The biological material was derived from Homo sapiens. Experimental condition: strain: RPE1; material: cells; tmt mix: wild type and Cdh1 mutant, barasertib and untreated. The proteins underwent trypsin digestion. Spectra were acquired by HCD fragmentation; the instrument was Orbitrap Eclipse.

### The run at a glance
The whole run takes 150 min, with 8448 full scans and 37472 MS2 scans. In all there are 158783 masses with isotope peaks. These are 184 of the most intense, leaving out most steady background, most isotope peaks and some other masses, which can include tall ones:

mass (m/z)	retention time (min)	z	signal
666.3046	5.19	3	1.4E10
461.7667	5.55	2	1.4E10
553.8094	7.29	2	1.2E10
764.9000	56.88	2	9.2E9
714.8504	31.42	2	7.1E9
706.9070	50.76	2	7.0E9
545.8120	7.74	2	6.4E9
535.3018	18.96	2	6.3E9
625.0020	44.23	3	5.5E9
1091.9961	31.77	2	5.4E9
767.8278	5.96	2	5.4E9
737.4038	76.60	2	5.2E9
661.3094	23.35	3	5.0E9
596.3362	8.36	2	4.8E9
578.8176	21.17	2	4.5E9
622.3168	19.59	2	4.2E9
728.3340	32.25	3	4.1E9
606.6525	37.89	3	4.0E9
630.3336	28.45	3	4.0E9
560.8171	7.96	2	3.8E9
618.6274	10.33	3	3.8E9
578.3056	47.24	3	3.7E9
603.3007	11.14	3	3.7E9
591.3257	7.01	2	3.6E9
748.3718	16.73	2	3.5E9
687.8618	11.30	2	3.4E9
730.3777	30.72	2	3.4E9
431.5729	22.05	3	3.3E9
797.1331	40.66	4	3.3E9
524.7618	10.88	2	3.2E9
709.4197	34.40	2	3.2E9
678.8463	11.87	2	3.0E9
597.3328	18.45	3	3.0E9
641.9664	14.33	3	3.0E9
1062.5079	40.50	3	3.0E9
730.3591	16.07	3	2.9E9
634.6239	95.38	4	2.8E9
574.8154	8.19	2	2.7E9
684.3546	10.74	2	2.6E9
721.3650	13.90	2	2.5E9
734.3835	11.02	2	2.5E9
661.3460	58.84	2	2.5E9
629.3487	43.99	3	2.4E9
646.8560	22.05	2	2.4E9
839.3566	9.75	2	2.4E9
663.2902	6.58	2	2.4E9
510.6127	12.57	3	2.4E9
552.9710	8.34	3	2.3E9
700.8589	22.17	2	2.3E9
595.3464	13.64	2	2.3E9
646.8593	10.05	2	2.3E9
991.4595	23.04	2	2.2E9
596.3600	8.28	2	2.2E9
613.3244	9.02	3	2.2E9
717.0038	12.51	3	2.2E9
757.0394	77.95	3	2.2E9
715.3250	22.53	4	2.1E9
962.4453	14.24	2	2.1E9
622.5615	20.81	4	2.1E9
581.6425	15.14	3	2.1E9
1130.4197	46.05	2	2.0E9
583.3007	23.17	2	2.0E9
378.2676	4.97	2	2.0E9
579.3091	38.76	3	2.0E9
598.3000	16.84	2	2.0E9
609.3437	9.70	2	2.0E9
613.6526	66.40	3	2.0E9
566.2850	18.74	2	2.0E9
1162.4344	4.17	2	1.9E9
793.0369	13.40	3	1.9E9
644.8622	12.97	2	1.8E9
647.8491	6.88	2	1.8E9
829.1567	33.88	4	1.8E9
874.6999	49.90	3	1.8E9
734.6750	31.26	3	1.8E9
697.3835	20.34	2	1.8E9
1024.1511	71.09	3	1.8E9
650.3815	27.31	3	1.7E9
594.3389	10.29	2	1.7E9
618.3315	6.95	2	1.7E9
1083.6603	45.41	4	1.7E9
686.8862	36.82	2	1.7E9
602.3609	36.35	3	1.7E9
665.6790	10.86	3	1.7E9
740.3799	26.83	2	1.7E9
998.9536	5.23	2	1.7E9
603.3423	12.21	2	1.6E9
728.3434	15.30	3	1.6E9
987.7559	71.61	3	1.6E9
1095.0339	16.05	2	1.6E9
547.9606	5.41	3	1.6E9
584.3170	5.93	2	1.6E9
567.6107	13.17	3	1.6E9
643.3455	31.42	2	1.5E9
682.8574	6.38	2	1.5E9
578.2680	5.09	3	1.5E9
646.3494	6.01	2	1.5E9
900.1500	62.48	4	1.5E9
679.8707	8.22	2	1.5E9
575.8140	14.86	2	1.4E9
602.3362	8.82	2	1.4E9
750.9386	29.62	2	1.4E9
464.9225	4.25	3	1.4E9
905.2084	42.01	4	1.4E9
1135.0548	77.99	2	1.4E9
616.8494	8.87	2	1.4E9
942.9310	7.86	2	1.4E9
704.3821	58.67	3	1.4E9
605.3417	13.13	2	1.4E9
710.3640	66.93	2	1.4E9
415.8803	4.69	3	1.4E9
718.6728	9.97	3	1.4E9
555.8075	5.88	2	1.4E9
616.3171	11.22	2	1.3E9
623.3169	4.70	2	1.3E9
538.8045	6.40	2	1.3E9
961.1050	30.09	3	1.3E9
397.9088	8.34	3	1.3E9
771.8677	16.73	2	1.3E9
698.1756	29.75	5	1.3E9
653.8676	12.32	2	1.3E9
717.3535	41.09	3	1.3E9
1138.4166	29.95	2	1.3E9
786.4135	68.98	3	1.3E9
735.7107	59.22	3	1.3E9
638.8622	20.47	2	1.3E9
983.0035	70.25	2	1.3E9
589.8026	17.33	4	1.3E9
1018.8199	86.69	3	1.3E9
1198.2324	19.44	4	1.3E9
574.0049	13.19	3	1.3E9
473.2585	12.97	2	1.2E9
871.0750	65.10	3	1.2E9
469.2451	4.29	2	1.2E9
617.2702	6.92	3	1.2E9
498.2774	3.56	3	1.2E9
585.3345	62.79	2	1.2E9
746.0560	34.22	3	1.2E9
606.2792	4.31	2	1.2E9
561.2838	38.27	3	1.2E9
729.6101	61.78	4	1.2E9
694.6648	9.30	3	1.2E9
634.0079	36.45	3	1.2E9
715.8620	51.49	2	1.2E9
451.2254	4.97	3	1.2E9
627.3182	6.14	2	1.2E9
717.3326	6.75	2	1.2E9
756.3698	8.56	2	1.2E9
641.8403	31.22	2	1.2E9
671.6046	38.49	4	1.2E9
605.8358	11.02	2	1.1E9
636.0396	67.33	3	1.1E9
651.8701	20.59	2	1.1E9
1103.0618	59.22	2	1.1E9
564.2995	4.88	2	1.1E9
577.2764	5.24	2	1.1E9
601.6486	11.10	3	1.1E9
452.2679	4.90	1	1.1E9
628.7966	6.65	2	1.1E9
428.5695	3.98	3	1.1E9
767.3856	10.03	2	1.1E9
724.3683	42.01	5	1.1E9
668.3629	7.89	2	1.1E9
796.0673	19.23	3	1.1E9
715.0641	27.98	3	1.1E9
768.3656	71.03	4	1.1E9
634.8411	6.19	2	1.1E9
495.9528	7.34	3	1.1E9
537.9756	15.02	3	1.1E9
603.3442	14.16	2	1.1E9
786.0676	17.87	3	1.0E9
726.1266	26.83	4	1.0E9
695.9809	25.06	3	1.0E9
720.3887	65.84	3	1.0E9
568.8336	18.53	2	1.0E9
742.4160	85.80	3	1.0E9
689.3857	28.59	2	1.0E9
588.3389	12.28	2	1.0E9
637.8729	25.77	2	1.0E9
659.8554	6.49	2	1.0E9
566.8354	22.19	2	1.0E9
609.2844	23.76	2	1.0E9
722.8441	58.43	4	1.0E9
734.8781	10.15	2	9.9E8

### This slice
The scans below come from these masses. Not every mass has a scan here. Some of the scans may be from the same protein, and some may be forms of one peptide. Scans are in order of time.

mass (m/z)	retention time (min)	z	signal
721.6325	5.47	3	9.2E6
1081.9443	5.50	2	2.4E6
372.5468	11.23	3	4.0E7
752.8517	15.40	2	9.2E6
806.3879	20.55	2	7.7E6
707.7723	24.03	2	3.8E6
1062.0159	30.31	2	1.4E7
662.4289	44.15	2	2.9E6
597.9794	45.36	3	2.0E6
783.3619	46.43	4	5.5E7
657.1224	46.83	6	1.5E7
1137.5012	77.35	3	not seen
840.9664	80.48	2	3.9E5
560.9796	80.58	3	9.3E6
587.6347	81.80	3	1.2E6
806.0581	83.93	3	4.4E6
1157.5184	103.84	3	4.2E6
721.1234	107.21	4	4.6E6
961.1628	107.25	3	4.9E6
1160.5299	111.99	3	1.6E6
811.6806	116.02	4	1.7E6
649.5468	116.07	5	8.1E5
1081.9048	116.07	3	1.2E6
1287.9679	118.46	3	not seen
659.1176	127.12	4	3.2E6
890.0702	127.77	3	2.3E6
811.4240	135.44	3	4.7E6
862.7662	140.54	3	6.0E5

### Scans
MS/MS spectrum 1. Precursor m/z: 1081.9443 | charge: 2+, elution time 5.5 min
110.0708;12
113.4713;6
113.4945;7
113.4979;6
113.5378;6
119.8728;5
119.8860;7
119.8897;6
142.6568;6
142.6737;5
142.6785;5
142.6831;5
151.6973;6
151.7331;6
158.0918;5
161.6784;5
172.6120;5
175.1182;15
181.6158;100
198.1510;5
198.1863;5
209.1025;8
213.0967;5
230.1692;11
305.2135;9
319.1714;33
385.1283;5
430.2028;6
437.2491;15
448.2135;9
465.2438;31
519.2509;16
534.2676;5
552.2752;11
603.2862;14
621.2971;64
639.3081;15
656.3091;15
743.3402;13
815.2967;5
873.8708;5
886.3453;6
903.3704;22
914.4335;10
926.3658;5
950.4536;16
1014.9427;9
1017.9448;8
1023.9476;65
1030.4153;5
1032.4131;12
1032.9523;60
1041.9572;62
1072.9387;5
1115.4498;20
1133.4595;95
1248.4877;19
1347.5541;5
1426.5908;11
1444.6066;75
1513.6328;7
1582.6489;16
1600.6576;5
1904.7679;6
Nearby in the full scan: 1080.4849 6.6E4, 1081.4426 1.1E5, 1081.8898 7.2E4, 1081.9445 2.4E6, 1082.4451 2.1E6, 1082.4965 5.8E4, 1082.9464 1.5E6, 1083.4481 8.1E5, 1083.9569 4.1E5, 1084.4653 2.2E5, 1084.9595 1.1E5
Matched peaks: imm(H) at 110.07, y1-NH3 at 158.09, y1 at 175.12, internal HA at 209.10, intact tag at 305.21, y3 at 319.17, internal C(cam)SH at 385.13, y4-H2O at 430.20, a1 at 437.25, y4 at 448.21, b1 at 465.24, y5 at 519.25, b2-H2O at 534.27, b2 at 552.28, b3-H3PO4 at 621.30, y6 at 656.31, y7 at 743.34, b13-H3PO4++ at 873.87, y8-NH3 at 886.35, y8 at 903.37, b6 at 1030.42, y9 at 1032.41, p-H3PO4++ at 1032.95, p-H2O++ at 1072.94, y10-H2O at 1115.45, y10 at 1133.46, y11 at 1248.49, y12 at 1347.55, y13-H2O at 1426.59, y13 at 1444.61, y14-H3PO4 at 1513.63, y15-H3PO4 at 1600.66
Top hit: (tmtpro)-C(cam)SS(ph)PVDTEC(cam)SHAEGSR
Posterior probability: 99%
Runners-up: none in contention
From: Serine/threonine-protein phosphatase 6 regulatory subunit 2 (PPP6R2, O75170)

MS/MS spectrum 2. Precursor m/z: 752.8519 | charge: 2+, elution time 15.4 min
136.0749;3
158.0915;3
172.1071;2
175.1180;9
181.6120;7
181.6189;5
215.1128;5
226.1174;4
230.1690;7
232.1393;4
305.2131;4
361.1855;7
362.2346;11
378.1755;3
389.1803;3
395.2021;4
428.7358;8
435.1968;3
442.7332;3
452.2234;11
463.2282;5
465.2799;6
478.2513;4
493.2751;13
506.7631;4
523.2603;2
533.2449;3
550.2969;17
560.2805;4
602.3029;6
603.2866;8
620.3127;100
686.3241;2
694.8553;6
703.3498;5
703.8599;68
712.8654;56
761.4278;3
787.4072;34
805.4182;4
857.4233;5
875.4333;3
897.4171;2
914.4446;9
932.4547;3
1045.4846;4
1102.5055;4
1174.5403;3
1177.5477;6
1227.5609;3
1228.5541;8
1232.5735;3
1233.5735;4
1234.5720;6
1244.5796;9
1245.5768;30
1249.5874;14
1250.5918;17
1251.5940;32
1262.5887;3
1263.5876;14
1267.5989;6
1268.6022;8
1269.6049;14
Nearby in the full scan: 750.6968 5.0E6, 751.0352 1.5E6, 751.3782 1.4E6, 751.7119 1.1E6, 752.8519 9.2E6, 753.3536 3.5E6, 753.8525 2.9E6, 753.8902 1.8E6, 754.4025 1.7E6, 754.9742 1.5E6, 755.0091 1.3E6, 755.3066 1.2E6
Matched peaks: imm(Y) at 136.07, y1-NH3 at 158.09, y1 at 175.12, y2-NH3 at 215.11, internal PAG at 226.12, y2 at 232.14, intact tag at 305.21, b1 at 362.23, y3-NH3 at 378.18, internal PAGY at 389.18, y3 at 395.20, y4-NH3 at 435.20, y4 at 452.22, a2 at 465.28, b2 at 493.28, y5 at 523.26, b3 at 550.30, y6-NH3 at 603.29, y6 at 620.31, y7-H3PO4 at 703.35, p-H3PO4++ at 703.86, b6-H3PO4 at 787.41, y9-H3PO4 at 857.42, y10-H3PO4 at 914.44, y11-H3PO4 at 1045.48
Top hit: (tmtpro)-GMGPGT(ph)PAGYGR
Posterior probability: 99%
Runners-up: none in contention
From: Splicing factor, proline- and glutamine-rich (SFPQ, P23246)

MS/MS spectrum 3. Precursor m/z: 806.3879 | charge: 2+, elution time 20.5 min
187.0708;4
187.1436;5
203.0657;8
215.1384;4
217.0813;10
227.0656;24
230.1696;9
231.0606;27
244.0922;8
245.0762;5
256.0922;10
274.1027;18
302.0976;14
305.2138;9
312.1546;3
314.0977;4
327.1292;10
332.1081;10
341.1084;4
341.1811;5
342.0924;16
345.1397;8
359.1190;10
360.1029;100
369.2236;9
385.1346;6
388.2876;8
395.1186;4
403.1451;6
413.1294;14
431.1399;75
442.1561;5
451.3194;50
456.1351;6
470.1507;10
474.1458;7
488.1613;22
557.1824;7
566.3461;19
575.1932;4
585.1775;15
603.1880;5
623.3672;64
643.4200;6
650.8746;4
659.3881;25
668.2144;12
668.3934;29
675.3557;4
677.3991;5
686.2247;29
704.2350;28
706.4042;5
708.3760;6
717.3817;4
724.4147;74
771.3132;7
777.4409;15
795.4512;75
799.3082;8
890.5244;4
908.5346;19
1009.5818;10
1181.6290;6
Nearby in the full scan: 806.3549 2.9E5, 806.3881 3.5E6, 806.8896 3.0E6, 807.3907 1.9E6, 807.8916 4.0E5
Matched peaks: internal DA at 187.07, internal TL-CO at 187.14, internal DD-CO at 203.07, internal TL at 215.14, a2 at 217.08, b2-H2O at 227.07, internal DD at 231.06, internal DAG at 244.09, b2 at 245.08, internal GDT-H2O at 256.09, internal GDT at 274.10, internal DDA at 302.10, intact tag at 305.21, a3 at 332.11, b3-H2O at 342.09, internal AGDT at 345.14, internal DDAG at 359.12, b3 at 360.10, a4 at 403.15, b4-H2O at 413.13, b4 at 431.14, y1 at 451.32, b5-H2O at 470.15, b5 at 488.16, y2 at 566.35, a6 at 575.19, b6-H2O at 585.18, b6 at 603.19, y3 at 623.37, b7-H2O at 686.22, b7 at 704.24, y4-H2O at 706.40, y4 at 724.41, y5-H2O at 777.44, y5 at 795.45, b8-H2O at 799.31, y6-H2O at 890.52, y6 at 908.53, y7 at 1009.58, y9 at 1181.63
Top hit: (ac)-SDDAGDTLATGDK(tmtpro)
Posterior probability: 99%
Runners-up: none in contention
From: Protein NOXP20 (FAM114A1, Q8IWE2)

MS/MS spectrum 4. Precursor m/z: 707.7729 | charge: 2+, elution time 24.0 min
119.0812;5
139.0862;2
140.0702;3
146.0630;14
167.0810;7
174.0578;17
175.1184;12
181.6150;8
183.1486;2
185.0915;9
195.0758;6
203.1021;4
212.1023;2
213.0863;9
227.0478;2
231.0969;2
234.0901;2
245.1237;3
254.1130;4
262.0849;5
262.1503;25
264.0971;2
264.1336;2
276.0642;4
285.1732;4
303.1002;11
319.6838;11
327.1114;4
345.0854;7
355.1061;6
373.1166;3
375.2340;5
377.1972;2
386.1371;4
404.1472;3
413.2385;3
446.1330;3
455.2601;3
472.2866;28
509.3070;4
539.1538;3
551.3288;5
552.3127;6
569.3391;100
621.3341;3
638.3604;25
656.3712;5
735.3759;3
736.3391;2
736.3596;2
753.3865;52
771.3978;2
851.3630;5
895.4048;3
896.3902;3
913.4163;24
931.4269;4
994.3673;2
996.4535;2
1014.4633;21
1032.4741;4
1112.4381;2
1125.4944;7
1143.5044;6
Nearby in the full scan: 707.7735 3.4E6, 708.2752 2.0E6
Matched peaks: a1 at 146.06, b1 at 174.06, y1 at 175.12, internal ET-CO at 203.10, internal ET-H2O at 213.09, internal ET at 231.10, internal TC(cam)-CO at 234.09, y2-NH3 at 245.12, internal TC(cam) at 262.08, y2 at 262.15, internal C(cam)D at 276.06, y5++ at 285.17, b2 at 303.10, y6-H3PO4++ at 319.68, y3 at 375.23, y7-H3PO4++ at 377.20, b3-H2O at 386.14, b3 at 404.15, y4-NH3 at 455.26, y4 at 472.29, y5-H2O at 551.33, y5-NH3 at 552.31, y5 at 569.34, y6-H3PO4 at 638.36, y6 at 736.34, y7-H3PO4 at 753.39, y7 at 851.36, y8-H3PO4 at 913.42, y8-NH3 at 994.37, y9-H3PO4 at 1014.46, y9 at 1112.44, y10-H3PO4 at 1143.50
Top hit: (ac)-METC(cam)DS(ph)PPISR
Posterior probability: 99%
Runners-up: none in contention
From: Zinc finger homeobox protein 4 (ZFHX4, Q86UP3)

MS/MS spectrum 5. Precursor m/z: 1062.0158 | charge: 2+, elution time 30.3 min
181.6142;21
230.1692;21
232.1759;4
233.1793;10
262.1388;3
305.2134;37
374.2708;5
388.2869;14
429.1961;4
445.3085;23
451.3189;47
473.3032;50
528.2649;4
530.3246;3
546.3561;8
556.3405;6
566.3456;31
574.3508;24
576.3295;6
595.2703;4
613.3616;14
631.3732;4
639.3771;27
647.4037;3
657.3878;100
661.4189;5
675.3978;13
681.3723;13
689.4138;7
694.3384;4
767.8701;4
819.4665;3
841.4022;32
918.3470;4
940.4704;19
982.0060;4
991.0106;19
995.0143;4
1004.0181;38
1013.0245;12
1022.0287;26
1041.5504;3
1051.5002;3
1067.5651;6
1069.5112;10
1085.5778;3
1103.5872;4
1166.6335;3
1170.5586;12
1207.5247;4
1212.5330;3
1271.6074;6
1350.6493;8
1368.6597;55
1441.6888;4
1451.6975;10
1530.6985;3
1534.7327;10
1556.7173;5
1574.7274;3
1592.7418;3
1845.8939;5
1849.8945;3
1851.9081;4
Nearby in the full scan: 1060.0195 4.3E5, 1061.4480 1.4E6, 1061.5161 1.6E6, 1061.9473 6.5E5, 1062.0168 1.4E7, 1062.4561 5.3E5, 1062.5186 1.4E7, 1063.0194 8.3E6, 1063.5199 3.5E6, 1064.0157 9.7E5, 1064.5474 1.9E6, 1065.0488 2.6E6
Matched peaks: intact tag at 305.21, a1 at 374.27, internal PTTE at 429.20, a2 at 445.31, y1 at 451.32, b2 at 473.30, internal PTTEV at 528.26, a3 at 546.36, b3-H2O at 556.34, y2 at 566.35, b3 at 574.35, b4-H3PO4 at 657.39, y3 at 681.37, y4 at 841.40, y5 at 940.47, p-H3PO4++ at 1013.02, y6-H2O at 1051.50, y6 at 1069.51, b8-H3PO4 at 1085.58, y7 at 1170.56, y8 at 1271.61, y9-H2O at 1350.65, y9 at 1368.66, y10-H3PO4 at 1451.70, b12-H3PO4 at 1574.73
Top hit: (tmtpro)-PATT(ph)PTTEVC(cam)DDK(tmtpro)
Posterior probability: 98%
Runners-up: none in contention
From: Zinc finger homeobox protein 4 (ZFHX4, Q86UP3)

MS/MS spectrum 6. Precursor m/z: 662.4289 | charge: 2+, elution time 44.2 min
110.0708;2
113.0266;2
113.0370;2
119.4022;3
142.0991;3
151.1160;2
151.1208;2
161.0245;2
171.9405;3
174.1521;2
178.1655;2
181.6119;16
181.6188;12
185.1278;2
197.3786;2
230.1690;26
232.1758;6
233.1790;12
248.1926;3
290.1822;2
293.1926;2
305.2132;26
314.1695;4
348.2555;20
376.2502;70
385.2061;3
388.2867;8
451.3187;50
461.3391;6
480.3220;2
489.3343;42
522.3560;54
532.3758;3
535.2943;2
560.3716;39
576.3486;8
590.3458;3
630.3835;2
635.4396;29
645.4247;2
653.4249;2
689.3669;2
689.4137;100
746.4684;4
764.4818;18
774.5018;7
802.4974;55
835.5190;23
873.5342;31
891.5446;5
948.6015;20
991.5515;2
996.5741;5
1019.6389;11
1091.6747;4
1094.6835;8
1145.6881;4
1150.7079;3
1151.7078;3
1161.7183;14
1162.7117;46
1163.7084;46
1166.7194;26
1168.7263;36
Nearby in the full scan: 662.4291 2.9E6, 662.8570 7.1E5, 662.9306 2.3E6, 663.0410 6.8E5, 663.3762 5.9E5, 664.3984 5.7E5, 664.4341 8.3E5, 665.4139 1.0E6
Matched peaks: internal LA at 185.13, intact tag at 305.21, internal LAE at 314.17, a1 at 348.26, b1 at 376.25, internal AEIA at 385.21, y1 at 451.32, a2 at 461.34, b2 at 489.33, y2 at 522.36, a3 at 532.38, b3 at 560.37, y3 at 635.44, p-H2O++ at 653.42, b4 at 689.41, y4-H2O at 746.47, y4 at 764.48, a5 at 774.50, b5 at 802.50, y5 at 835.52, b6 at 873.53, y6 at 948.60
Top hit: (tmtpro)-ALAEIAK(tmtpro)
Posterior probability: 85%
Runners-up: (tmtpro)-ALAELAK(tmtpro), 15%
The I/L forms fit the peaks equally well.
From: Splicing factor, proline- and glutamine-rich (SFPQ, P23246) (or a close relative)

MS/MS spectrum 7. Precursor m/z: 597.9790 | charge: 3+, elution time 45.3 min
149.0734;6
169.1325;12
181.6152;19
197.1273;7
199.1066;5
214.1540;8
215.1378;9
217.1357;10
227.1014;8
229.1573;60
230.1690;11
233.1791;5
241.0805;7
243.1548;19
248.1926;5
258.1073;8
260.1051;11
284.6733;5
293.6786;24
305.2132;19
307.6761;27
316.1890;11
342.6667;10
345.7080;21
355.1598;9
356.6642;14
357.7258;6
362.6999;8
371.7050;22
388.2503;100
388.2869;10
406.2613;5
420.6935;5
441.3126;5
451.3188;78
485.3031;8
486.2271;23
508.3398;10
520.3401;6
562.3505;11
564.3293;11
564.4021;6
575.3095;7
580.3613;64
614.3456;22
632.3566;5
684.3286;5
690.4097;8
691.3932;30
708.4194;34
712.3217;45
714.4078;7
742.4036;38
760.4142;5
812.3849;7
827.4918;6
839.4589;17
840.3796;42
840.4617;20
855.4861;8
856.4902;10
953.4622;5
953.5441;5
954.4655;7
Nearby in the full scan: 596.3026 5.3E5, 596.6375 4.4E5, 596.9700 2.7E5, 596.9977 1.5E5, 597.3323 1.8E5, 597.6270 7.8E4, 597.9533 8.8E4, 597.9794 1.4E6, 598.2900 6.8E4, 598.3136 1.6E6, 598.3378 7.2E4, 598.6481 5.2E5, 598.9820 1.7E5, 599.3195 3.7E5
Matched peaks: internal PE-CO at 199.11, internal PE at 227.10, internal EQ at 258.11, internal MQ at 260.11, intact tag at 305.21, y3-H2O++ at 345.71, internal PEQ at 355.16, y1 at 451.32, b2-H3PO4 at 485.30, b1 at 486.23, y2-H2O at 562.35, y2 at 580.36, b3-H3PO4 at 614.35, a3 at 684.33, y3-H2O at 690.41, y3-NH3 at 691.39, y3 at 708.42, b3 at 712.32, b4-H3PO4 at 742.40, a4 at 812.38, y4 at 839.46, b4 at 840.38, b5-H3PO4 at 855.49, b5 at 953.46
Top hit: (tmtpro)-T(ph)PEQIMQEK(tmtpro)
Posterior probability: 99%
Runners-up: none in contention
From: Centromere protein H (CENPH, Q9H3R5)

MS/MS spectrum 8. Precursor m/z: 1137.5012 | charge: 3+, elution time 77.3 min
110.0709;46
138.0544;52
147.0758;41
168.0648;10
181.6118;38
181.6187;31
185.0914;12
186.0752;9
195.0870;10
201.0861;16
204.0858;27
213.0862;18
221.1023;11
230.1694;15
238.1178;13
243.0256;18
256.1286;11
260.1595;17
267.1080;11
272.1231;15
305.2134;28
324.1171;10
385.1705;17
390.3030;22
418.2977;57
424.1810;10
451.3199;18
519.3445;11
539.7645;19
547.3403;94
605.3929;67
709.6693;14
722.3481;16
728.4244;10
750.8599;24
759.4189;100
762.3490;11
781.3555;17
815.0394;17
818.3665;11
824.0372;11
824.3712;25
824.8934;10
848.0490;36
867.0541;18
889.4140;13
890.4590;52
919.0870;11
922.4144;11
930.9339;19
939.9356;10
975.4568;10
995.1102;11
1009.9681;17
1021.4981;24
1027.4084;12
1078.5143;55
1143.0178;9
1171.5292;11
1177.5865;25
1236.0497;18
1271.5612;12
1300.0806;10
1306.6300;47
Matched peaks: imm(H) at 110.07, y1 at 147.08, internal PD-CO at 185.09, internal HG at 195.09, internal EA at 201.09, internal PD at 213.09, y2 at 260.16, internal EH at 267.11, internal AEA at 272.12, intact tag at 305.21, a1 at 390.30, b1 at 418.30, a2 at 519.34, b2 at 547.34, b10++ at 722.35, b11++ at 750.86, b4 at 759.42, b5 at 890.46, b6 at 1021.50, b7 at 1078.51, b8 at 1177.59, b9 at 1306.63
Top hit: (tmtpro)-IEPDMMGVEHGFETASHEGEAGPS(ph)AEALQ
Posterior probability: 35%
Runners-up: (tmtpro)-IEPDMMGVEHGFETAS(ph)HEGEAGPSAEALQ, 35%; (tmtpro)-IEPDMMGVEHGFET(ph)ASHEGEAGPSAEALQ, 15%
The doubt is over which residue is modified.
From: Nucleus accumbens-associated protein 1 (NACC1, Q96RE7)

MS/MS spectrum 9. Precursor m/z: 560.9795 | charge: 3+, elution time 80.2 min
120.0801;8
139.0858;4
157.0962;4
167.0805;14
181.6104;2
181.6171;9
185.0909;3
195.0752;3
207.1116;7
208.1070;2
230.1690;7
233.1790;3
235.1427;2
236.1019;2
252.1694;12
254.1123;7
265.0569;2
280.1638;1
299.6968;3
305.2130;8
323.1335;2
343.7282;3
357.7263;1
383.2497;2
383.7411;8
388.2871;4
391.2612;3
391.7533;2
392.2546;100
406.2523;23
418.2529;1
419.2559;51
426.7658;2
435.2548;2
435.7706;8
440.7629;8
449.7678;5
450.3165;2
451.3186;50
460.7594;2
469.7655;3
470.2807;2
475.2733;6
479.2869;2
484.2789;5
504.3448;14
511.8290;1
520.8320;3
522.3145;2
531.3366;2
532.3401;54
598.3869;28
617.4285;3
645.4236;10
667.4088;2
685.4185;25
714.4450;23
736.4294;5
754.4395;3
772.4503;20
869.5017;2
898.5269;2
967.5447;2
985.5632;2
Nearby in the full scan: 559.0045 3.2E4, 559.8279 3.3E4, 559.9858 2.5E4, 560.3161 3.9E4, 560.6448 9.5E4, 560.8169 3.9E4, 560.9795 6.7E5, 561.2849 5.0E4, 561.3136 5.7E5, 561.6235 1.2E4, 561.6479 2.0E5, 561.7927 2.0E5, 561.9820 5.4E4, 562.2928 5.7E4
Matched peaks: imm(F) at 120.08, internal PS-CO at 157.10, internal PS-H2O at 167.08, internal PS at 185.09, internal S(ph)P at 265.06, y2++ at 299.70, intact tag at 305.21, a1 at 391.26, b1 at 419.26, y5++ at 435.25, y1 at 451.32, y6-H3PO4++ at 469.77, a2 at 504.34, b2 at 532.34, y2 at 598.39, a3 at 617.43, b3 at 645.42, y3-H2O at 667.41, y3 at 685.42, b4-H3PO4 at 714.45, y4-H2O at 754.44, y4 at 772.45, y5 at 869.50, b6-H3PO4 at 898.53, b7-H3PO4 at 985.56
Top hit: (tmtpro)-NLLS(ph)PSSFK(tmtpro)
Posterior probability: 99%
Runners-up: none in contention
From: Zinc finger homeobox protein 4 (ZFHX4, Q86UP3)

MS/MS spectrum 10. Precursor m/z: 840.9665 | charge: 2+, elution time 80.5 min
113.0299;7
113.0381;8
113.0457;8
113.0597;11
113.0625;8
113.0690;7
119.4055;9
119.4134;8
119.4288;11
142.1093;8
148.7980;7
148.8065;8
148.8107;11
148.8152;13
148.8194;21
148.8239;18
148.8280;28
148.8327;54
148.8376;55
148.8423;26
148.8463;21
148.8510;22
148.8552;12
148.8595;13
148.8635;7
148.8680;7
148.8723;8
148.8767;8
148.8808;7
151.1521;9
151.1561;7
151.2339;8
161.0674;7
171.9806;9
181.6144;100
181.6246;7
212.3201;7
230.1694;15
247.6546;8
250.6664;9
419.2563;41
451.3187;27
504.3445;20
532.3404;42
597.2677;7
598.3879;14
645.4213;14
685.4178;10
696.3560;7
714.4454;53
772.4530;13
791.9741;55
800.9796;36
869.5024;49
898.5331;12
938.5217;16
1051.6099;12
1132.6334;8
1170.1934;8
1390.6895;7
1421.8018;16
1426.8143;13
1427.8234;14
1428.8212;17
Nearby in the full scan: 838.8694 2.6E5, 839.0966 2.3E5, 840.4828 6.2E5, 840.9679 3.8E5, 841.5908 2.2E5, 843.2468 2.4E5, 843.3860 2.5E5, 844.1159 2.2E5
The same neutral mass as scan 9, in a different charge state and at about the same time. The peaks in common include scan 9's b1, b2, b3, y1, y2, y3, y4 and y5.
Matched peaks: b1 at 419.26, y1 at 451.32, a2 at 504.34, b2 at 532.34, y2 at 598.39, b3 at 645.42, y3 at 685.42, b4-H3PO4 at 714.45, y4 at 772.45, p-H3PO4++ at 791.97, y5 at 869.50, b6-H3PO4 at 898.53, y6-H3PO4 at 938.52, y7-H3PO4 at 1051.61, b8-H3PO4 at 1132.63
Top hit: (tmtpro)-NLLS(ph)PSSFK(tmtpro)
Posterior probability: 99%
Runners-up: none in contention
From: Zinc finger homeobox protein 4 (ZFHX4, Q86UP3)

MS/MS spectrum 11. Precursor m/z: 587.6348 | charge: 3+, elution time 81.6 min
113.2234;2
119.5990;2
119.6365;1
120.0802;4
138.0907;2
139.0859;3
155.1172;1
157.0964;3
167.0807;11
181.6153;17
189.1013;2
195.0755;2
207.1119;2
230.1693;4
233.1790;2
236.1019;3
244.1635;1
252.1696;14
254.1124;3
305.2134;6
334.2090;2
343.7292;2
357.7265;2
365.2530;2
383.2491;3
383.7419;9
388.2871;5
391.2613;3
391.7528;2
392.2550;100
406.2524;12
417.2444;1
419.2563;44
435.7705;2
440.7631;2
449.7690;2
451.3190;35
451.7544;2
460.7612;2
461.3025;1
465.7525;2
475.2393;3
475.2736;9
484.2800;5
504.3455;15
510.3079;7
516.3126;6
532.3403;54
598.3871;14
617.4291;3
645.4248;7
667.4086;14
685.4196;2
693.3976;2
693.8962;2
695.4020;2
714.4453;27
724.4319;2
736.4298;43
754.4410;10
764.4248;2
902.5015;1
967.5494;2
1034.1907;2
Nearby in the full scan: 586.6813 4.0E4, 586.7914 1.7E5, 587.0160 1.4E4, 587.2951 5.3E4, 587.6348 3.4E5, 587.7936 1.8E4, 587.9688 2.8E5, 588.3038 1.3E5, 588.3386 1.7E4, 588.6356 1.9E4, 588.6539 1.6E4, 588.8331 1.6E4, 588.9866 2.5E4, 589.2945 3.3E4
Against scan 10, this peptide measures about 79.96 Da heavier. Recurring here: that scan's b1, b2, b3, y1 and y2.
Matched peaks: imm(F) at 120.08, intact tag at 305.21, y3-H3PO4++ at 334.21, a1 at 391.26, b1 at 419.26, y1 at 451.32, y5++ at 475.24, a2 at 504.35, b2 at 532.34, y2 at 598.39, a3 at 617.43, b3 at 645.42, y3-H3PO4 at 667.41, b4-H3PO4 at 714.45, y4-H3PO4 at 754.44
Top hit: (tmtpro)-NLLS(ph)PSS(ph)FK(tmtpro)
Posterior probability: 75%
Runners-up: (tmtpro)-NLLS(ph)PS(ph)SFK(tmtpro), 20%
The doubt is over which residue is modified.
From: Zinc finger homeobox protein 4 (ZFHX4, Q86UP3)

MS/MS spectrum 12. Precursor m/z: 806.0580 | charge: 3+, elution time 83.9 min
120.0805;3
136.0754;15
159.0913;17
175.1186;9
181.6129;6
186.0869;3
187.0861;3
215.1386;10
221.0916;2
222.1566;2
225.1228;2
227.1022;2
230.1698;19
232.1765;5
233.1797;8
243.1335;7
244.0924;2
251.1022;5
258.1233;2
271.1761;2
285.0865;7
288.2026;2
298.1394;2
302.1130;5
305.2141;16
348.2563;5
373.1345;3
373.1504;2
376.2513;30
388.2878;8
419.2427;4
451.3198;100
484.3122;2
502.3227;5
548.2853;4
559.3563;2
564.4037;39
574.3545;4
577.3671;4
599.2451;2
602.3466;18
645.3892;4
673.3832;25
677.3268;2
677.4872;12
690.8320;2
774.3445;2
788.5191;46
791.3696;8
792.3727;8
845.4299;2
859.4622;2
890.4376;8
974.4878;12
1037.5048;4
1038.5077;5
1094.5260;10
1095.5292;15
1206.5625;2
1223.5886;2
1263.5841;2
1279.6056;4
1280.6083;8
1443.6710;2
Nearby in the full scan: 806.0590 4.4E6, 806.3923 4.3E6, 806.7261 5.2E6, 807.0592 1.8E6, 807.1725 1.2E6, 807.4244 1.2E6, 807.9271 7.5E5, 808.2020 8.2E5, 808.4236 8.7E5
Matched peaks: imm(F) at 120.08, imm(Y) at 136.08, imm(W) at 159.09, y1 at 175.12, y2-NH3 at 271.18, y2 at 288.20, internal PEA at 298.14, intact tag at 305.21, a1 at 348.26, internal NEE at 373.13, internal AWD at 373.15, b1 at 376.25, y3 at 419.24, y4 at 548.29, a3 at 574.35, internal PEAWD at 599.25, b3 at 602.35, a4 at 645.39, b4 at 673.38, y5 at 677.33, y6-NH3 at 774.34, y6 at 791.37, b5 at 859.46, y7 at 890.44, b6 at 974.49, y8 at 1037.50, y9 at 1094.53, y11 at 1279.61
Top hit: (tmtpro)-APEAWDYGQGFVNEEMIR
Posterior probability: 99%
Runners-up: none in contention
From: NADH-cytochrome b5 reductase 3 (CYB5R3, P00387)

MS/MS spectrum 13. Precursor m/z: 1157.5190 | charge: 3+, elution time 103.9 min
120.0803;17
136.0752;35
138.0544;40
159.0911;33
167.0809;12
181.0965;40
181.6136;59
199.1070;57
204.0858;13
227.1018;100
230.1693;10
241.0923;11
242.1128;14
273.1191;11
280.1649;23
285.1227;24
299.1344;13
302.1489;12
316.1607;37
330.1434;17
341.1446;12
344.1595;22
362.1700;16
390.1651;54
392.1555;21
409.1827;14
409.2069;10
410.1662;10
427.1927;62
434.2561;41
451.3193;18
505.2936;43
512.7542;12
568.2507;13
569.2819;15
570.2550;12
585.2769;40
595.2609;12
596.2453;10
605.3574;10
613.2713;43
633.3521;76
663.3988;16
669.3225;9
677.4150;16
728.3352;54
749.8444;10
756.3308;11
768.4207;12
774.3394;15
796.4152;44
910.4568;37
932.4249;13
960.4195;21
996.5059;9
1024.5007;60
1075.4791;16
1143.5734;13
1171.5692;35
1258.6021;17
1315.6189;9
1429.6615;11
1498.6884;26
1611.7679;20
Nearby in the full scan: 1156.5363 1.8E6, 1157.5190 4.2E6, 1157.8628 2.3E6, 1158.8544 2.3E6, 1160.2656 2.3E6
Matched peaks: imm(F) at 120.08, imm(Y) at 136.08, imm(W) at 159.09, internal PT-H2O at 181.10, internal PT at 199.11, internal PE at 227.10, internal PGS at 242.11, internal SGQ at 273.12, internal PGSG at 299.13, y2 at 302.15, internal YPT-H2O at 344.16, internal YPT at 362.17, internal PEY at 390.17, internal YNN at 392.16, internal PGSGQ at 427.19, b1 at 434.26, b2 at 505.29, a3 at 605.36, y6-H2O at 613.27, b3 at 633.35, y7 at 728.34, a4 at 768.42, b4 at 796.42, b5 at 910.46, y9-H2O at 960.42, a6 at 996.51, b6 at 1024.50, y10 at 1075.48, a7 at 1143.57, b7 at 1171.57, b8 at 1258.60, b9 at 1315.62, b10 at 1429.66, b11-H3PO4 at 1498.69, b12-H3PO4 at 1611.77
Top hit: (tmtpro)-EAQYNNFSGNS(ph)LPEYPTVPSYPGSGQWP
Posterior probability: 90%
Runners-up: none in contention
From: Secretory carrier-associated membrane protein 4 (SCAMP4, Q969E2)

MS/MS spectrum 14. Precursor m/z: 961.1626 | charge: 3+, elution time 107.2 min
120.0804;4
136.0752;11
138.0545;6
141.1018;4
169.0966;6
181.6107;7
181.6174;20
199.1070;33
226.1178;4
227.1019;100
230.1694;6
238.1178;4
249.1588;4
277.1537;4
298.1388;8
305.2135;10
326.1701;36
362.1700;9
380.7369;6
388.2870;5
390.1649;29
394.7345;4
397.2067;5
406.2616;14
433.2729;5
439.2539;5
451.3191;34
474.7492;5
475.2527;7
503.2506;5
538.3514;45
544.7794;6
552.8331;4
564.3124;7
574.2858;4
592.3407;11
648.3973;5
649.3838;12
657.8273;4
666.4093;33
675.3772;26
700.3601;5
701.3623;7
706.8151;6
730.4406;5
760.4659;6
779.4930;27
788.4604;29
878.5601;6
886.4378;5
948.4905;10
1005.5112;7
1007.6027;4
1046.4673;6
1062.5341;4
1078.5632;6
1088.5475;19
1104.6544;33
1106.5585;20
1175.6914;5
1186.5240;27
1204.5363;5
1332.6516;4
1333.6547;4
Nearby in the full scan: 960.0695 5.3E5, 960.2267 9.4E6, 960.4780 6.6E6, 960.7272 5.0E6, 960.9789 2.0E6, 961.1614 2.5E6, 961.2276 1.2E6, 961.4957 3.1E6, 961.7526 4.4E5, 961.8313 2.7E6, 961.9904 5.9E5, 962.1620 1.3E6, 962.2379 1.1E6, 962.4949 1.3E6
Matched peaks: imm(Y) at 136.08, internal AP-CO at 141.10, internal AP at 169.10, internal TP at 199.11, internal PE at 227.10, internal YL-CO at 249.16, internal YL at 277.15, internal APE at 298.14, intact tag at 305.21, internal PEV at 326.17, internal PEY at 390.16, internal APEV at 397.21, b1 at 406.26, internal PEVI at 439.25, y1 at 451.32, internal PEYL at 503.25, y2 at 538.35, y7++ at 552.83, internal PEYLA at 574.29, b2 at 592.34, y3-H2O at 648.40, y3-NH3 at 649.38, y3 at 666.41, b3-H3PO4 at 675.38, y4 at 779.49, b4-H3PO4 at 788.46, y5 at 878.56, b4 at 886.44, b5-H3PO4 at 948.49, b6-H3PO4 at 1005.51, y6 at 1007.60, b5 at 1046.47, y7 at 1104.65, b7-H3PO4 at 1106.56, y8 at 1175.69, b7-H2O at 1186.52, b7 at 1204.54, b9-H3PO4 at 1332.65, b9-H3PO4 iso1 at 1333.65
Top hit: (tmtpro)-TWT(ph)LC(cam)GTPEYLAPEVIQSK(tmtpro)
Posterior probability: 99%
Runners-up: none in contention
From: cAMP-dependent protein kinase catalytic subunit PRKX (PRKX, P51817) (or a close relative)

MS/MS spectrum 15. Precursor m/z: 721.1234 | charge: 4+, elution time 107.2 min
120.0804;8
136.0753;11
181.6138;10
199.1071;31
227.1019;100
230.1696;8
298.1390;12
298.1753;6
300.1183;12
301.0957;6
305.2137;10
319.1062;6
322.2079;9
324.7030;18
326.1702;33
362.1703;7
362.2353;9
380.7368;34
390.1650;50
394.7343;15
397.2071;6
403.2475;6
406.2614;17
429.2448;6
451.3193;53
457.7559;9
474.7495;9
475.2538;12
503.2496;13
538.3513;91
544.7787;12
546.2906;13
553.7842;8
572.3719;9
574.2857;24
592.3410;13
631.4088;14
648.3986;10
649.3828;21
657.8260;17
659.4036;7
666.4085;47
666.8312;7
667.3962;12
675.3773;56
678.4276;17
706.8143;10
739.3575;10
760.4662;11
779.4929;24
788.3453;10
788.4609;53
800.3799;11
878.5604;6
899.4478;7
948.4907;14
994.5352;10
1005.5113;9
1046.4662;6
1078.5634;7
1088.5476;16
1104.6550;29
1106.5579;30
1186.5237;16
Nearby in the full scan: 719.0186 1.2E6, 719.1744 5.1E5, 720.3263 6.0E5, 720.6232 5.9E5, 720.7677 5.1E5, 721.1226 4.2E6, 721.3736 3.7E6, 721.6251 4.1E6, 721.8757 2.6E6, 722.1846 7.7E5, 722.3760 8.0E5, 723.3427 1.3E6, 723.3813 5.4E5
Same neutral mass as scan 14, at another charge and at about the same time. Shared peaks include scan 14's b2, b5, y1, y2, y3, y4, y5 and y7.
Matched peaks: imm(Y) at 136.08, internal TP at 199.11, internal PE at 227.10, internal APE at 298.14, internal C(cam)GT-H2O at 301.10, intact tag at 305.21, internal C(cam)GT at 319.11, y3-H2O++ at 324.70, internal PEV at 326.17, internal PEY at 390.17, internal APEV at 397.21, b1 at 406.26, y1 at 451.32, internal PEYL at 503.25, y2 at 538.35, internal PEYLA at 574.29, b2 at 592.34, y3-H2O at 648.40, y3-NH3 at 649.38, y3 at 666.41, b3-H3PO4 at 675.38, y4 at 779.49, b4-H3PO4 at 788.46, y5 at 878.56, b5-H3PO4 at 948.49, b6-H3PO4 at 1005.51, b5 at 1046.47, y7 at 1104.66, b7-H3PO4 at 1106.56, b7-H2O at 1186.52
Top hit: (tmtpro)-TWT(ph)LC(cam)GTPEYLAPEVIQSK(tmtpro)
Posterior probability: 99%
Runners-up: none in contention
From: cAMP-dependent protein kinase catalytic subunit PRKX (PRKX, P51817) (or a close relative)

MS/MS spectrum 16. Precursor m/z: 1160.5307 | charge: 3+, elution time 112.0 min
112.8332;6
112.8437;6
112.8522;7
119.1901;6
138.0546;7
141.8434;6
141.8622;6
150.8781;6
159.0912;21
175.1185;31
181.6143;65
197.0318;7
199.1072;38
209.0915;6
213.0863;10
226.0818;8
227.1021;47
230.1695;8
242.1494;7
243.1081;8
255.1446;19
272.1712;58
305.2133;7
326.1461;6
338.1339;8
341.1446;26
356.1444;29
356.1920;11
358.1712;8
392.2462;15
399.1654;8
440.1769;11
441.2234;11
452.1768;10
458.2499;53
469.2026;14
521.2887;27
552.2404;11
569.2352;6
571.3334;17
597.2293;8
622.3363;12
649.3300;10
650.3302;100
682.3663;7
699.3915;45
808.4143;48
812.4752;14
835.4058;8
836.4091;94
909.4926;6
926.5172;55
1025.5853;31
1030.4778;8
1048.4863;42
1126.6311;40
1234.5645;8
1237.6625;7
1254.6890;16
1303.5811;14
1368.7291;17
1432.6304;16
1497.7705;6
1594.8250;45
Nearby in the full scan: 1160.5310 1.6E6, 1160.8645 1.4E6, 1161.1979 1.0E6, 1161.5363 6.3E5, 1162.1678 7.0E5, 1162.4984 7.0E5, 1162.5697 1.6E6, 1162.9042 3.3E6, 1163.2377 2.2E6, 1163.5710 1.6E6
Matched peaks: imm(W) at 159.09, y1 at 175.12, internal EP-CO at 199.11, internal EP-H2O at 209.09, internal PD at 213.09, internal EP at 227.10, internal IQ at 242.15, internal NQ at 243.11, y2-NH3 at 255.14, y2 at 272.17, intact tag at 305.21, internal EPE-H2O at 338.13, internal PEN at 341.14, internal EPE at 356.14, internal NIQ at 356.19, b1 at 392.25, internal WPD at 399.17, y3-NH3 at 441.22, y3 at 458.25, internal PENQ at 469.20, b2 at 521.29, y4 at 571.33, a3 at 622.34, b3 at 650.33, y5-NH3 at 682.37, y5 at 699.39, a4 at 808.41, y6 at 812.48, b4 at 836.41, y7-NH3 at 909.49, y7 at 926.52, y8 at 1025.59, b6-H2O at 1030.48, b6 at 1048.49, y9 at 1126.63, b7 at 1234.56, y10-NH3 at 1237.66, y10 at 1254.69, b8-H3PO4 at 1303.58, y11 at 1368.73, b9-H3PO4 at 1432.63, y12 at 1497.77, y13 at 1594.83
Top hit: (tmtpro)-SEEWPDWS(ph)EPEEPENQTVNIQIWPR
Posterior probability: 99%
Runners-up: none in contention
From: Protein-associating with the carboxyl-terminal domain of ezrin (SCYL3, Q8IZE3)

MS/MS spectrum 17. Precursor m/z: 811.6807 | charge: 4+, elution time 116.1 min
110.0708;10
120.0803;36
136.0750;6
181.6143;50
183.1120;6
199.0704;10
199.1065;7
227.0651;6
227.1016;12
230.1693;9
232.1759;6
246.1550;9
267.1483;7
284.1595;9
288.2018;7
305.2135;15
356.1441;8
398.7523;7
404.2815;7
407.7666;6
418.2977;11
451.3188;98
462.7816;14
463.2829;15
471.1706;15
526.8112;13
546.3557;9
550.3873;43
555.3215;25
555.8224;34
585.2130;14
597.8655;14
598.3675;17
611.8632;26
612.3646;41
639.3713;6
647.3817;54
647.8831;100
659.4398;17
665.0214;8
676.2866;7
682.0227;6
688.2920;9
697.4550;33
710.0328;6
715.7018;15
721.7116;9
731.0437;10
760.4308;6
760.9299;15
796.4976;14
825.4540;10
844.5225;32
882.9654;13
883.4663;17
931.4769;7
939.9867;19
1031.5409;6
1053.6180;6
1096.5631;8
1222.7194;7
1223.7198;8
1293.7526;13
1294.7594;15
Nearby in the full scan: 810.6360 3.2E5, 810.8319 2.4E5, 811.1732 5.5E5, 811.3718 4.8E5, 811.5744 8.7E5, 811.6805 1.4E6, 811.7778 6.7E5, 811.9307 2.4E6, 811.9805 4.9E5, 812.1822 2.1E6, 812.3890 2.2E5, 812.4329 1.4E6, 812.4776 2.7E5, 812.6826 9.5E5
Matched peaks: imm(H) at 110.07, imm(F) at 120.08, internal PE-CO at 199.11, internal PE at 227.10, intact tag at 305.21, internal PEE at 356.14, b4++ at 398.75, b1 at 418.30, y1 at 451.32, b5++ at 462.78, b5++ iso1 at 463.28, internal PEED at 471.17, b6++ at 526.81, b2 at 546.36, y2 at 550.39, b7++ at 555.32, b7++ iso1 at 555.82, internal PEEDN at 585.21, b8++ at 611.86, b9++ at 647.38, b3 at 659.44, y3 at 697.46, b11++ at 760.43, b4 at 796.50, y4 at 844.52, b8 at 1222.72, b8 iso1 at 1223.72, b9 at 1293.75, b9 iso1 at 1294.76
Top hit: (tmtpro)-LQLHQQGLAPEEDNLS(ph)EIFFVK(tmtpro)
Posterior probability: 99%
Runners-up: none in contention
From: Zinc finger homeobox protein 4 (ZFHX4, Q86UP3)

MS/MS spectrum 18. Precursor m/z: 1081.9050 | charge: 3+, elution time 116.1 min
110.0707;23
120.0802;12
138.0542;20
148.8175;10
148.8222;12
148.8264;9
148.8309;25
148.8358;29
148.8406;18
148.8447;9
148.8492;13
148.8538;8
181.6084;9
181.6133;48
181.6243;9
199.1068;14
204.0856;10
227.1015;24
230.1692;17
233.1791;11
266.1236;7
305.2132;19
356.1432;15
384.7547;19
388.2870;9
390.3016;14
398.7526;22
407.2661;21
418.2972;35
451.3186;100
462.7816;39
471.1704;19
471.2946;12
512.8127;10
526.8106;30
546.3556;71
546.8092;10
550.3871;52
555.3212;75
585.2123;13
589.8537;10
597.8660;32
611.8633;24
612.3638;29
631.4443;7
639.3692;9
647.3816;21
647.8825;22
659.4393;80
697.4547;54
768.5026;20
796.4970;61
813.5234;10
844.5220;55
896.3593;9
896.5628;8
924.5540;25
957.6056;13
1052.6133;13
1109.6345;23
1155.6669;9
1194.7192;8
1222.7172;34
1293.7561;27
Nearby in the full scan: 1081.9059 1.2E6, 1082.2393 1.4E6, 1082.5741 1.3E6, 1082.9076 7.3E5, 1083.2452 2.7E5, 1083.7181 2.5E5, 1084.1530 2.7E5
The same neutral mass as scan 17, at another charge and at about the same time. The peaks in common include that scan's b8, b8++, b9, b9++, y1, y2, y3 and y4.
Matched peaks: imm(H) at 110.07, imm(F) at 120.08, internal PE-CO at 199.11, internal PE at 227.10, internal HQ at 266.12, intact tag at 305.21, internal PEE at 356.14, a1 at 390.30, b4++ at 398.75, b1 at 418.30, y1 at 451.32, b5++ at 462.78, internal PEED at 471.17, b6++ at 526.81, b2 at 546.36, b7-NH3++ at 546.81, y2 at 550.39, b7++ at 555.32, internal PEEDN at 585.21, b8++ at 611.86, b8++ iso1 at 612.36, a3 at 631.44, b9++ at 647.38, b9++ iso1 at 647.88, b3 at 659.44, y3 at 697.45, a4 at 768.50, b4 at 796.50, y4 at 844.52, a5 at 896.56, b5 at 924.55, y5 at 957.61, b6 at 1052.61, b7 at 1109.63, y7-H3PO4 at 1155.67, a8 at 1194.72, b8 at 1222.72, b9 at 1293.76
Top hit: (tmtpro)-LQLHQQGLAPEEDNLS(ph)EIFFVK(tmtpro)
Posterior probability: 99%
Runners-up: none in contention
From: Zinc finger homeobox protein 4 (ZFHX4, Q86UP3)

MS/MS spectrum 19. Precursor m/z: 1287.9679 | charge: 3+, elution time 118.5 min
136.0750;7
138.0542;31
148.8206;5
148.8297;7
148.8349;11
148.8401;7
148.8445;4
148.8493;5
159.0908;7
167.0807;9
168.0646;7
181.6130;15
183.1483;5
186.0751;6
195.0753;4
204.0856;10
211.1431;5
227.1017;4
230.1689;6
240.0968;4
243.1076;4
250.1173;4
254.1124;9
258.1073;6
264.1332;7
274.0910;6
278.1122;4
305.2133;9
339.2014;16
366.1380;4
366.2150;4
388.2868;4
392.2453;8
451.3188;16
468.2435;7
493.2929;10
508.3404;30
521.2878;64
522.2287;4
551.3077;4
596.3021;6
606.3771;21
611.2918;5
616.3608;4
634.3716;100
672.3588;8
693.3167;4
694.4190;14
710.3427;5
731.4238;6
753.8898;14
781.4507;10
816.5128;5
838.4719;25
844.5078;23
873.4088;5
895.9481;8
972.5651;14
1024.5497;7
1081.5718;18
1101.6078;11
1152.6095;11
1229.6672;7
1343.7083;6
Matched peaks: imm(Y) at 136.08, imm(W) at 159.09, internal IP-CO at 183.15, internal IP at 211.14, internal QE-H2O at 240.10, internal QN at 243.11, internal NY-CO at 250.12, internal QE at 258.11, internal NY at 278.11, intact tag at 305.21, y3-NH3++ at 339.20, b1 at 392.25, y1 at 451.32, internal PLQE at 468.24, a2 at 493.29, y2 at 508.34, b2 at 521.29, internal PLQEQ at 596.30, a3 at 606.38, b3-H2O at 616.36, b3 at 634.37, y3 at 694.42, internal PLQEQN at 710.34, b4 at 731.42, y4 at 781.45, a5 at 816.51, y5 at 838.47, b5 at 844.51, y15++ at 895.95, b6 at 972.57, y6 at 1024.55, y7 at 1081.57, b7 at 1101.61, y8 at 1152.61, b8 at 1229.67, b9 at 1343.71
Top hit: (tmtpro)-SEIPLQEQNYLAVDS(ph)PPSGGGWAGWGSWGK(tmtpro)
Posterior probability: 95%
Runners-up: none in contention
From: Protein NOXP20 (FAM114A1, Q8IWE2)

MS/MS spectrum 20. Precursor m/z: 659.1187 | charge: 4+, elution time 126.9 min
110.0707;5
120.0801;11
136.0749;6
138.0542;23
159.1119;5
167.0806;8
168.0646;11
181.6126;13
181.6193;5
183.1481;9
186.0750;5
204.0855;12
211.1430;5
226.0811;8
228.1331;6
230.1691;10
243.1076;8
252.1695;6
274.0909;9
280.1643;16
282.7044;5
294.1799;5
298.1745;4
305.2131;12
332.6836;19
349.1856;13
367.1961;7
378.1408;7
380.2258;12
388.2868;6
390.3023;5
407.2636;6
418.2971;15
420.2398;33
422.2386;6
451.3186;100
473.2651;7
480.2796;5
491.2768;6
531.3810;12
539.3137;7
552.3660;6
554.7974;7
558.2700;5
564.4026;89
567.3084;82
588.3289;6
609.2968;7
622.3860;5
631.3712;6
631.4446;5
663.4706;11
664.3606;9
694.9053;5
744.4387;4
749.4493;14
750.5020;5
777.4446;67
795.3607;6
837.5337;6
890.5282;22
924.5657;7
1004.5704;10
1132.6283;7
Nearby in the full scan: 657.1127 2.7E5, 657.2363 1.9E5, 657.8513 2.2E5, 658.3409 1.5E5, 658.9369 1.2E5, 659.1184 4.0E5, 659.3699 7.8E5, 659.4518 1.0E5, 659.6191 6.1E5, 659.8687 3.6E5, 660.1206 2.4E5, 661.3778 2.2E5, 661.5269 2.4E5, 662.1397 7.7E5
Matched peaks: imm(F) at 120.08, internal PL-CO at 183.15, internal PL at 211.14, internal LN at 228.13, internal NQ at 243.11, internal PLS-H2O at 280.16, y2++ at 282.70, internal PLS at 298.17, intact tag at 305.21, internal IS(ph)P at 378.14, b1 at 420.24, y1 at 451.32, a2 at 539.31, y2 at 564.40, b2 at 567.31, y3 at 663.47, b3 at 664.36, a4 at 749.45, y4 at 750.50, b4 at 777.44, y5 at 837.53, b5 at 890.53, y6 at 924.57, b6 at 1004.57, b7 at 1132.63
Top hit: (tmtpro)-DFPLLNQSIS(ph)PLSSSVLK(tmtpro)
Posterior probability: 75%
Runners-up: (tmtpro)-DFPLLNQS(ph)ISPLSSSVLK(tmtpro), 20%
The doubt is over which residue is modified.
From: Zinc finger homeobox protein 4 (ZFHX4, Q86UP3)

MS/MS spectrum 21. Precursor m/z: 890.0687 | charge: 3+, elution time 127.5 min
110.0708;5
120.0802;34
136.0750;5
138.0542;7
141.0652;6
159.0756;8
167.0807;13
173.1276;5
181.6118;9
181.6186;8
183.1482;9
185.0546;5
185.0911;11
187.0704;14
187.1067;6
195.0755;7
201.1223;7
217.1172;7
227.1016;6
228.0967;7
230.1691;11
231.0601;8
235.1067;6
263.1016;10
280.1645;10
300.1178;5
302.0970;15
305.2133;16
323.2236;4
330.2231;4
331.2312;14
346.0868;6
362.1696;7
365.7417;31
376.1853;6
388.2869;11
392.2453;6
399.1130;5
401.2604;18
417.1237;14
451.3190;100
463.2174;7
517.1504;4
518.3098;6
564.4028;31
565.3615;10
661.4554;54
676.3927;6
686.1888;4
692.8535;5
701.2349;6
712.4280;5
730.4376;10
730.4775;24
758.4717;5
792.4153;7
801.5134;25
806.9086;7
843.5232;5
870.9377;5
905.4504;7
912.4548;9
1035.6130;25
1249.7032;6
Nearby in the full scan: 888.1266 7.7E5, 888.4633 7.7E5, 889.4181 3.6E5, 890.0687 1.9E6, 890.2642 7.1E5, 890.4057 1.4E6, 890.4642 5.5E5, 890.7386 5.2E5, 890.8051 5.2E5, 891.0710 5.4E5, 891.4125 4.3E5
Matched peaks: imm(F) at 120.08, internal GT-H2O at 141.07, internal GT at 159.08, b2-H2O at 167.08, internal SL-CO at 173.13, b2 at 185.09, internal AD at 187.07, internal SL at 201.12, internal DD at 231.06, internal FS at 235.11, internal FD at 263.10, b3 at 300.12, internal ADD at 302.10, intact tag at 305.21, y3++ at 331.23, internal DDD at 346.09, internal FDV at 362.17, y4-H3PO4++ at 365.74, internal LFD at 376.19, y5-H3PO4++ at 401.26, internal ADDD at 417.12, y1 at 451.32, internal SLFD at 463.22, y7-H3PO4++ at 518.31, y2 at 564.40, y3 at 661.46, b7 at 701.23, y4-H3PO4 at 730.48, y5-H3PO4 at 801.51, y7-H3PO4 at 1035.61, y9-H3PO4 at 1249.70
Top hit: (ac)-AADDDNGDGTSLFDVFSAS(ph)PLK(tmtpro)
Posterior probability: 90%
Runners-up: none in contention
From: CASP8-associated protein 2 (CASP8AP2, Q9UKL3)

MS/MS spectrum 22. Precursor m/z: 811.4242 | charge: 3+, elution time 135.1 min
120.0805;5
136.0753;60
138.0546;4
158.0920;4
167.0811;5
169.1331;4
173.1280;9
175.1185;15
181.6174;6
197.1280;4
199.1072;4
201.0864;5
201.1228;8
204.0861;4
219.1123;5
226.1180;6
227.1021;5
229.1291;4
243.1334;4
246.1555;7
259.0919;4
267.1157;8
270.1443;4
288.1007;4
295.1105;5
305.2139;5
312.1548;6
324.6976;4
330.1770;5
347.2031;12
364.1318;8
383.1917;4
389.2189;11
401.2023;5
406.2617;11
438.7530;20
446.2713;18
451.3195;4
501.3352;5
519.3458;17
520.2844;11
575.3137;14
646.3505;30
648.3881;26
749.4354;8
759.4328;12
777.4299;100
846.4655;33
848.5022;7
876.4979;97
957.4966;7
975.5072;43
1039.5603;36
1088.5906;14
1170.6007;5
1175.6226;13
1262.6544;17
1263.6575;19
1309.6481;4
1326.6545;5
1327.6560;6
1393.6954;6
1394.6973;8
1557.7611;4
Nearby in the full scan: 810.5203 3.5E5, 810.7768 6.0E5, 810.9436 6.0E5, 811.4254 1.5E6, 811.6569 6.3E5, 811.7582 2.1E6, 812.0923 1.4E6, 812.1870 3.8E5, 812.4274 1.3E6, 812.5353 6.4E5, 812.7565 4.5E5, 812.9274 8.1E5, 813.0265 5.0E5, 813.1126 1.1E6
Matched peaks: imm(Y) at 136.08, y1-NH3 at 158.09, internal SI-CO at 173.13, y1 at 175.12, internal AE at 201.09, internal SI at 201.12, y2-NH3 at 229.13, internal IE at 243.13, y2 at 246.16, internal EE at 259.09, internal YM-CO at 267.12, internal YM at 295.11, intact tag at 305.21, y3-NH3 at 330.18, y3 at 347.20, internal ESLA at 401.20, b1 at 406.26, y4 at 446.27, b2-H2O at 501.34, b2 at 519.35, y5 at 575.31, y6 at 646.35, b3 at 648.39, a4 at 749.44, y7 at 759.43, b4 at 777.43, y8 at 846.47, a5 at 848.50, b5 at 876.50, y9-H2O at 957.50, y9 at 975.51, b6 at 1039.56, y10 at 1088.59, b7 at 1170.60, y11 at 1175.62, y12 at 1262.65, y12 iso1 at 1263.66, b9-H2O at 1326.65, b9-H2O iso1 at 1327.66, y13 at 1393.70, y13 iso1 at 1394.70
Top hit: (tmtpro)-TIEEVYMSSIESLAEVTAR
Posterior probability: 99%
Runners-up: none in contention
From: Protein NOXP20 (FAM114A1, Q8IWE2)

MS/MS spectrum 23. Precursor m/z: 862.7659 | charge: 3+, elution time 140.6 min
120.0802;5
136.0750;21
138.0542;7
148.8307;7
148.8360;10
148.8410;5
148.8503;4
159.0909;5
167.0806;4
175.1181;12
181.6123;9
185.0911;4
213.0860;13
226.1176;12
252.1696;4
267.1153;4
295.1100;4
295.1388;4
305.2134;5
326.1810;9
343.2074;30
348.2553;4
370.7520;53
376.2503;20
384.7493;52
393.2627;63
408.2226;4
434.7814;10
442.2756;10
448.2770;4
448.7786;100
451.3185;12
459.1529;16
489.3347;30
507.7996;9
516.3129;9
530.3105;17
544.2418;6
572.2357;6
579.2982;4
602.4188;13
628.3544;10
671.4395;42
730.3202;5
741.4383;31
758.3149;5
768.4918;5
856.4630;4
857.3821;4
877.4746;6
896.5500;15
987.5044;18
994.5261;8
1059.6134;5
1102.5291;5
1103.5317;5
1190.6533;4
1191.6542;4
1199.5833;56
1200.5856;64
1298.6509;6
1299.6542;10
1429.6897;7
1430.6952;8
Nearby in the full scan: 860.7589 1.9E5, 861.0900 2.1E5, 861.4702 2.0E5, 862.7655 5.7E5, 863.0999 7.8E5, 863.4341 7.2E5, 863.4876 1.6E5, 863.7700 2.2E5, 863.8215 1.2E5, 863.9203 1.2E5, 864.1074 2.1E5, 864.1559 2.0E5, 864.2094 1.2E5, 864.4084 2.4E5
Matched peaks: imm(Y) at 136.08, imm(W) at 159.09, y1 at 175.12, intact tag at 305.21, y3-NH3 at 326.18, y3 at 343.21, a1 at 348.26, b1 at 376.25, y4 at 442.28, internal PDMD at 459.15, b2 at 489.33, internal PDMDL at 572.24, b3 at 602.42, y5 at 628.35, b4-H3PO4 at 671.44, y6 at 741.44, internal PDMDLW at 758.31, b5-H3PO4 at 768.49, y7 at 856.46, b6-H3PO4 at 896.55, y8 at 987.50, b6 at 994.53, b7-H3PO4 at 1059.61, y9 at 1102.53, y9 iso1 at 1103.53, b8-H3PO4 at 1190.65, b8-H3PO4 iso1 at 1191.65, y10 at 1199.58, y10 iso1 at 1200.59, y11 at 1298.65, y12 at 1429.69, y12 iso1 at 1430.70
Top hit: (tmtpro)-ALLS(ph)PQYMVPDMDLWVPAR
Posterior probability: 99%
Runners-up: none in contention
From: snRNA-activating protein complex subunit 4 (SNAPC4, Q5SXM2)

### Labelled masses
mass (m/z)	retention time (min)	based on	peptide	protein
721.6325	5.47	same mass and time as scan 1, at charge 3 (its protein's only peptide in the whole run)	(tmtpro)-C(cam)SS(ph)PVDTEC(cam)SHAEGSR	PPP6R2 (rests on one peptide)
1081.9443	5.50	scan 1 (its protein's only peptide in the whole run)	(tmtpro)-C(cam)SS(ph)PVDTEC(cam)SHAEGSR	PPP6R2 (rests on one peptide)
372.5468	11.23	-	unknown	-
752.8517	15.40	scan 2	(tmtpro)-GMGPGT(ph)PAGYGR	SFPQ
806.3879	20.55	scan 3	(ac)-SDDAGDTLATGDK(tmtpro)	FAM114A1
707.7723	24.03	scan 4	(ac)-METC(cam)DS(ph)PPISR	ZFHX4
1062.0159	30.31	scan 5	(tmtpro)-PATT(ph)PTTEVC(cam)DDK(tmtpro)	ZFHX4
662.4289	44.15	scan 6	(tmtpro)-ALAEIAK(tmtpro)	SFPQ (or a close relative)
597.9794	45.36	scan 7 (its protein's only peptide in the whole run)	(tmtpro)-T(ph)PEQIMQEK(tmtpro)	CENPH (rests on one peptide)
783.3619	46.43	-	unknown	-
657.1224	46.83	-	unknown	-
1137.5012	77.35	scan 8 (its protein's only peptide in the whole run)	(tmtpro)-IEPDMMGVEHGFETASHEGEAGPS(ph)AEALQ (site uncertain)	NACC1 (rests on one peptide)
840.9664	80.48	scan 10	(tmtpro)-NLLS(ph)PSSFK(tmtpro)	ZFHX4
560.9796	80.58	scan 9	(tmtpro)-NLLS(ph)PSSFK(tmtpro)	ZFHX4
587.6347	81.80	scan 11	(tmtpro)-NLLS(ph)PSS(ph)FK(tmtpro) (site uncertain)	ZFHX4
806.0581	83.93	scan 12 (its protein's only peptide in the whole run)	(tmtpro)-APEAWDYGQGFVNEEMIR	CYB5R3 (rests on one peptide)
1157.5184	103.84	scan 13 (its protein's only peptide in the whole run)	(tmtpro)-EAQYNNFSGNS(ph)LPEYPTVPSYPGSGQWP	SCAMP4 (rests on one peptide)
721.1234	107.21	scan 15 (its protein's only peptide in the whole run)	(tmtpro)-TWT(ph)LC(cam)GTPEYLAPEVIQSK(tmtpro)	PRKX (or a close relative) (rests on one peptide)
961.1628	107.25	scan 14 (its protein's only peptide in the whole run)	(tmtpro)-TWT(ph)LC(cam)GTPEYLAPEVIQSK(tmtpro)	PRKX (or a close relative) (rests on one peptide)
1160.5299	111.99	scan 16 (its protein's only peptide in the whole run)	(tmtpro)-SEEWPDWS(ph)EPEEPENQTVNIQIWPR	SCYL3 (rests on one peptide)
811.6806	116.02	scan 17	(tmtpro)-LQLHQQGLAPEEDNLS(ph)EIFFVK(tmtpro)	ZFHX4
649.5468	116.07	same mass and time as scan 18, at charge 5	(tmtpro)-LQLHQQGLAPEEDNLS(ph)EIFFVK(tmtpro)	ZFHX4
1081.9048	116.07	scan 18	(tmtpro)-LQLHQQGLAPEEDNLS(ph)EIFFVK(tmtpro)	ZFHX4
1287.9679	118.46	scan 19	(tmtpro)-SEIPLQEQNYLAVDS(ph)PPSGGGWAGWGSWGK(tmtpro)	FAM114A1
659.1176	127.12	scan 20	(tmtpro)-DFPLLNQSIS(ph)PLSSSVLK(tmtpro) (site uncertain)	ZFHX4
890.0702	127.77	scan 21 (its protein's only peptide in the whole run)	(ac)-AADDDNGDGTSLFDVFSAS(ph)PLK(tmtpro)	CASP8AP2 (rests on one peptide)
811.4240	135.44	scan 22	(tmtpro)-TIEEVYMSSIESLAEVTAR	FAM114A1
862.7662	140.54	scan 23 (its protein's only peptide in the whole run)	(tmtpro)-ALLS(ph)PQYMVPDMDLWVPAR	SNAPC4 (rests on one peptide)

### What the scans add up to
- Scans 2 and 6: 2 peptides of Splicing factor, proline- and glutamine-rich (SFPQ, P23246). These scans cover residues 343-349 and 682-693 of its 707 residues. 1 of the peptides could also come from a close relative.
- Scans 3, 19 and 22: 3 peptides of Protein NOXP20 (FAM114A1, Q8IWE2). These scans cover residues 2-14, 106-135 and 439-457 of its 563 residues.
- Scans 4, 5, 9, 10, 11, 17, 18 and 20: 5 peptides of Zinc finger homeobox protein 4 (ZFHX4, Q86UP3). These scans cover residues 1-11, 499-516, 1054-1075, 2721-2729 and 2806-2818 of its 3567 residues.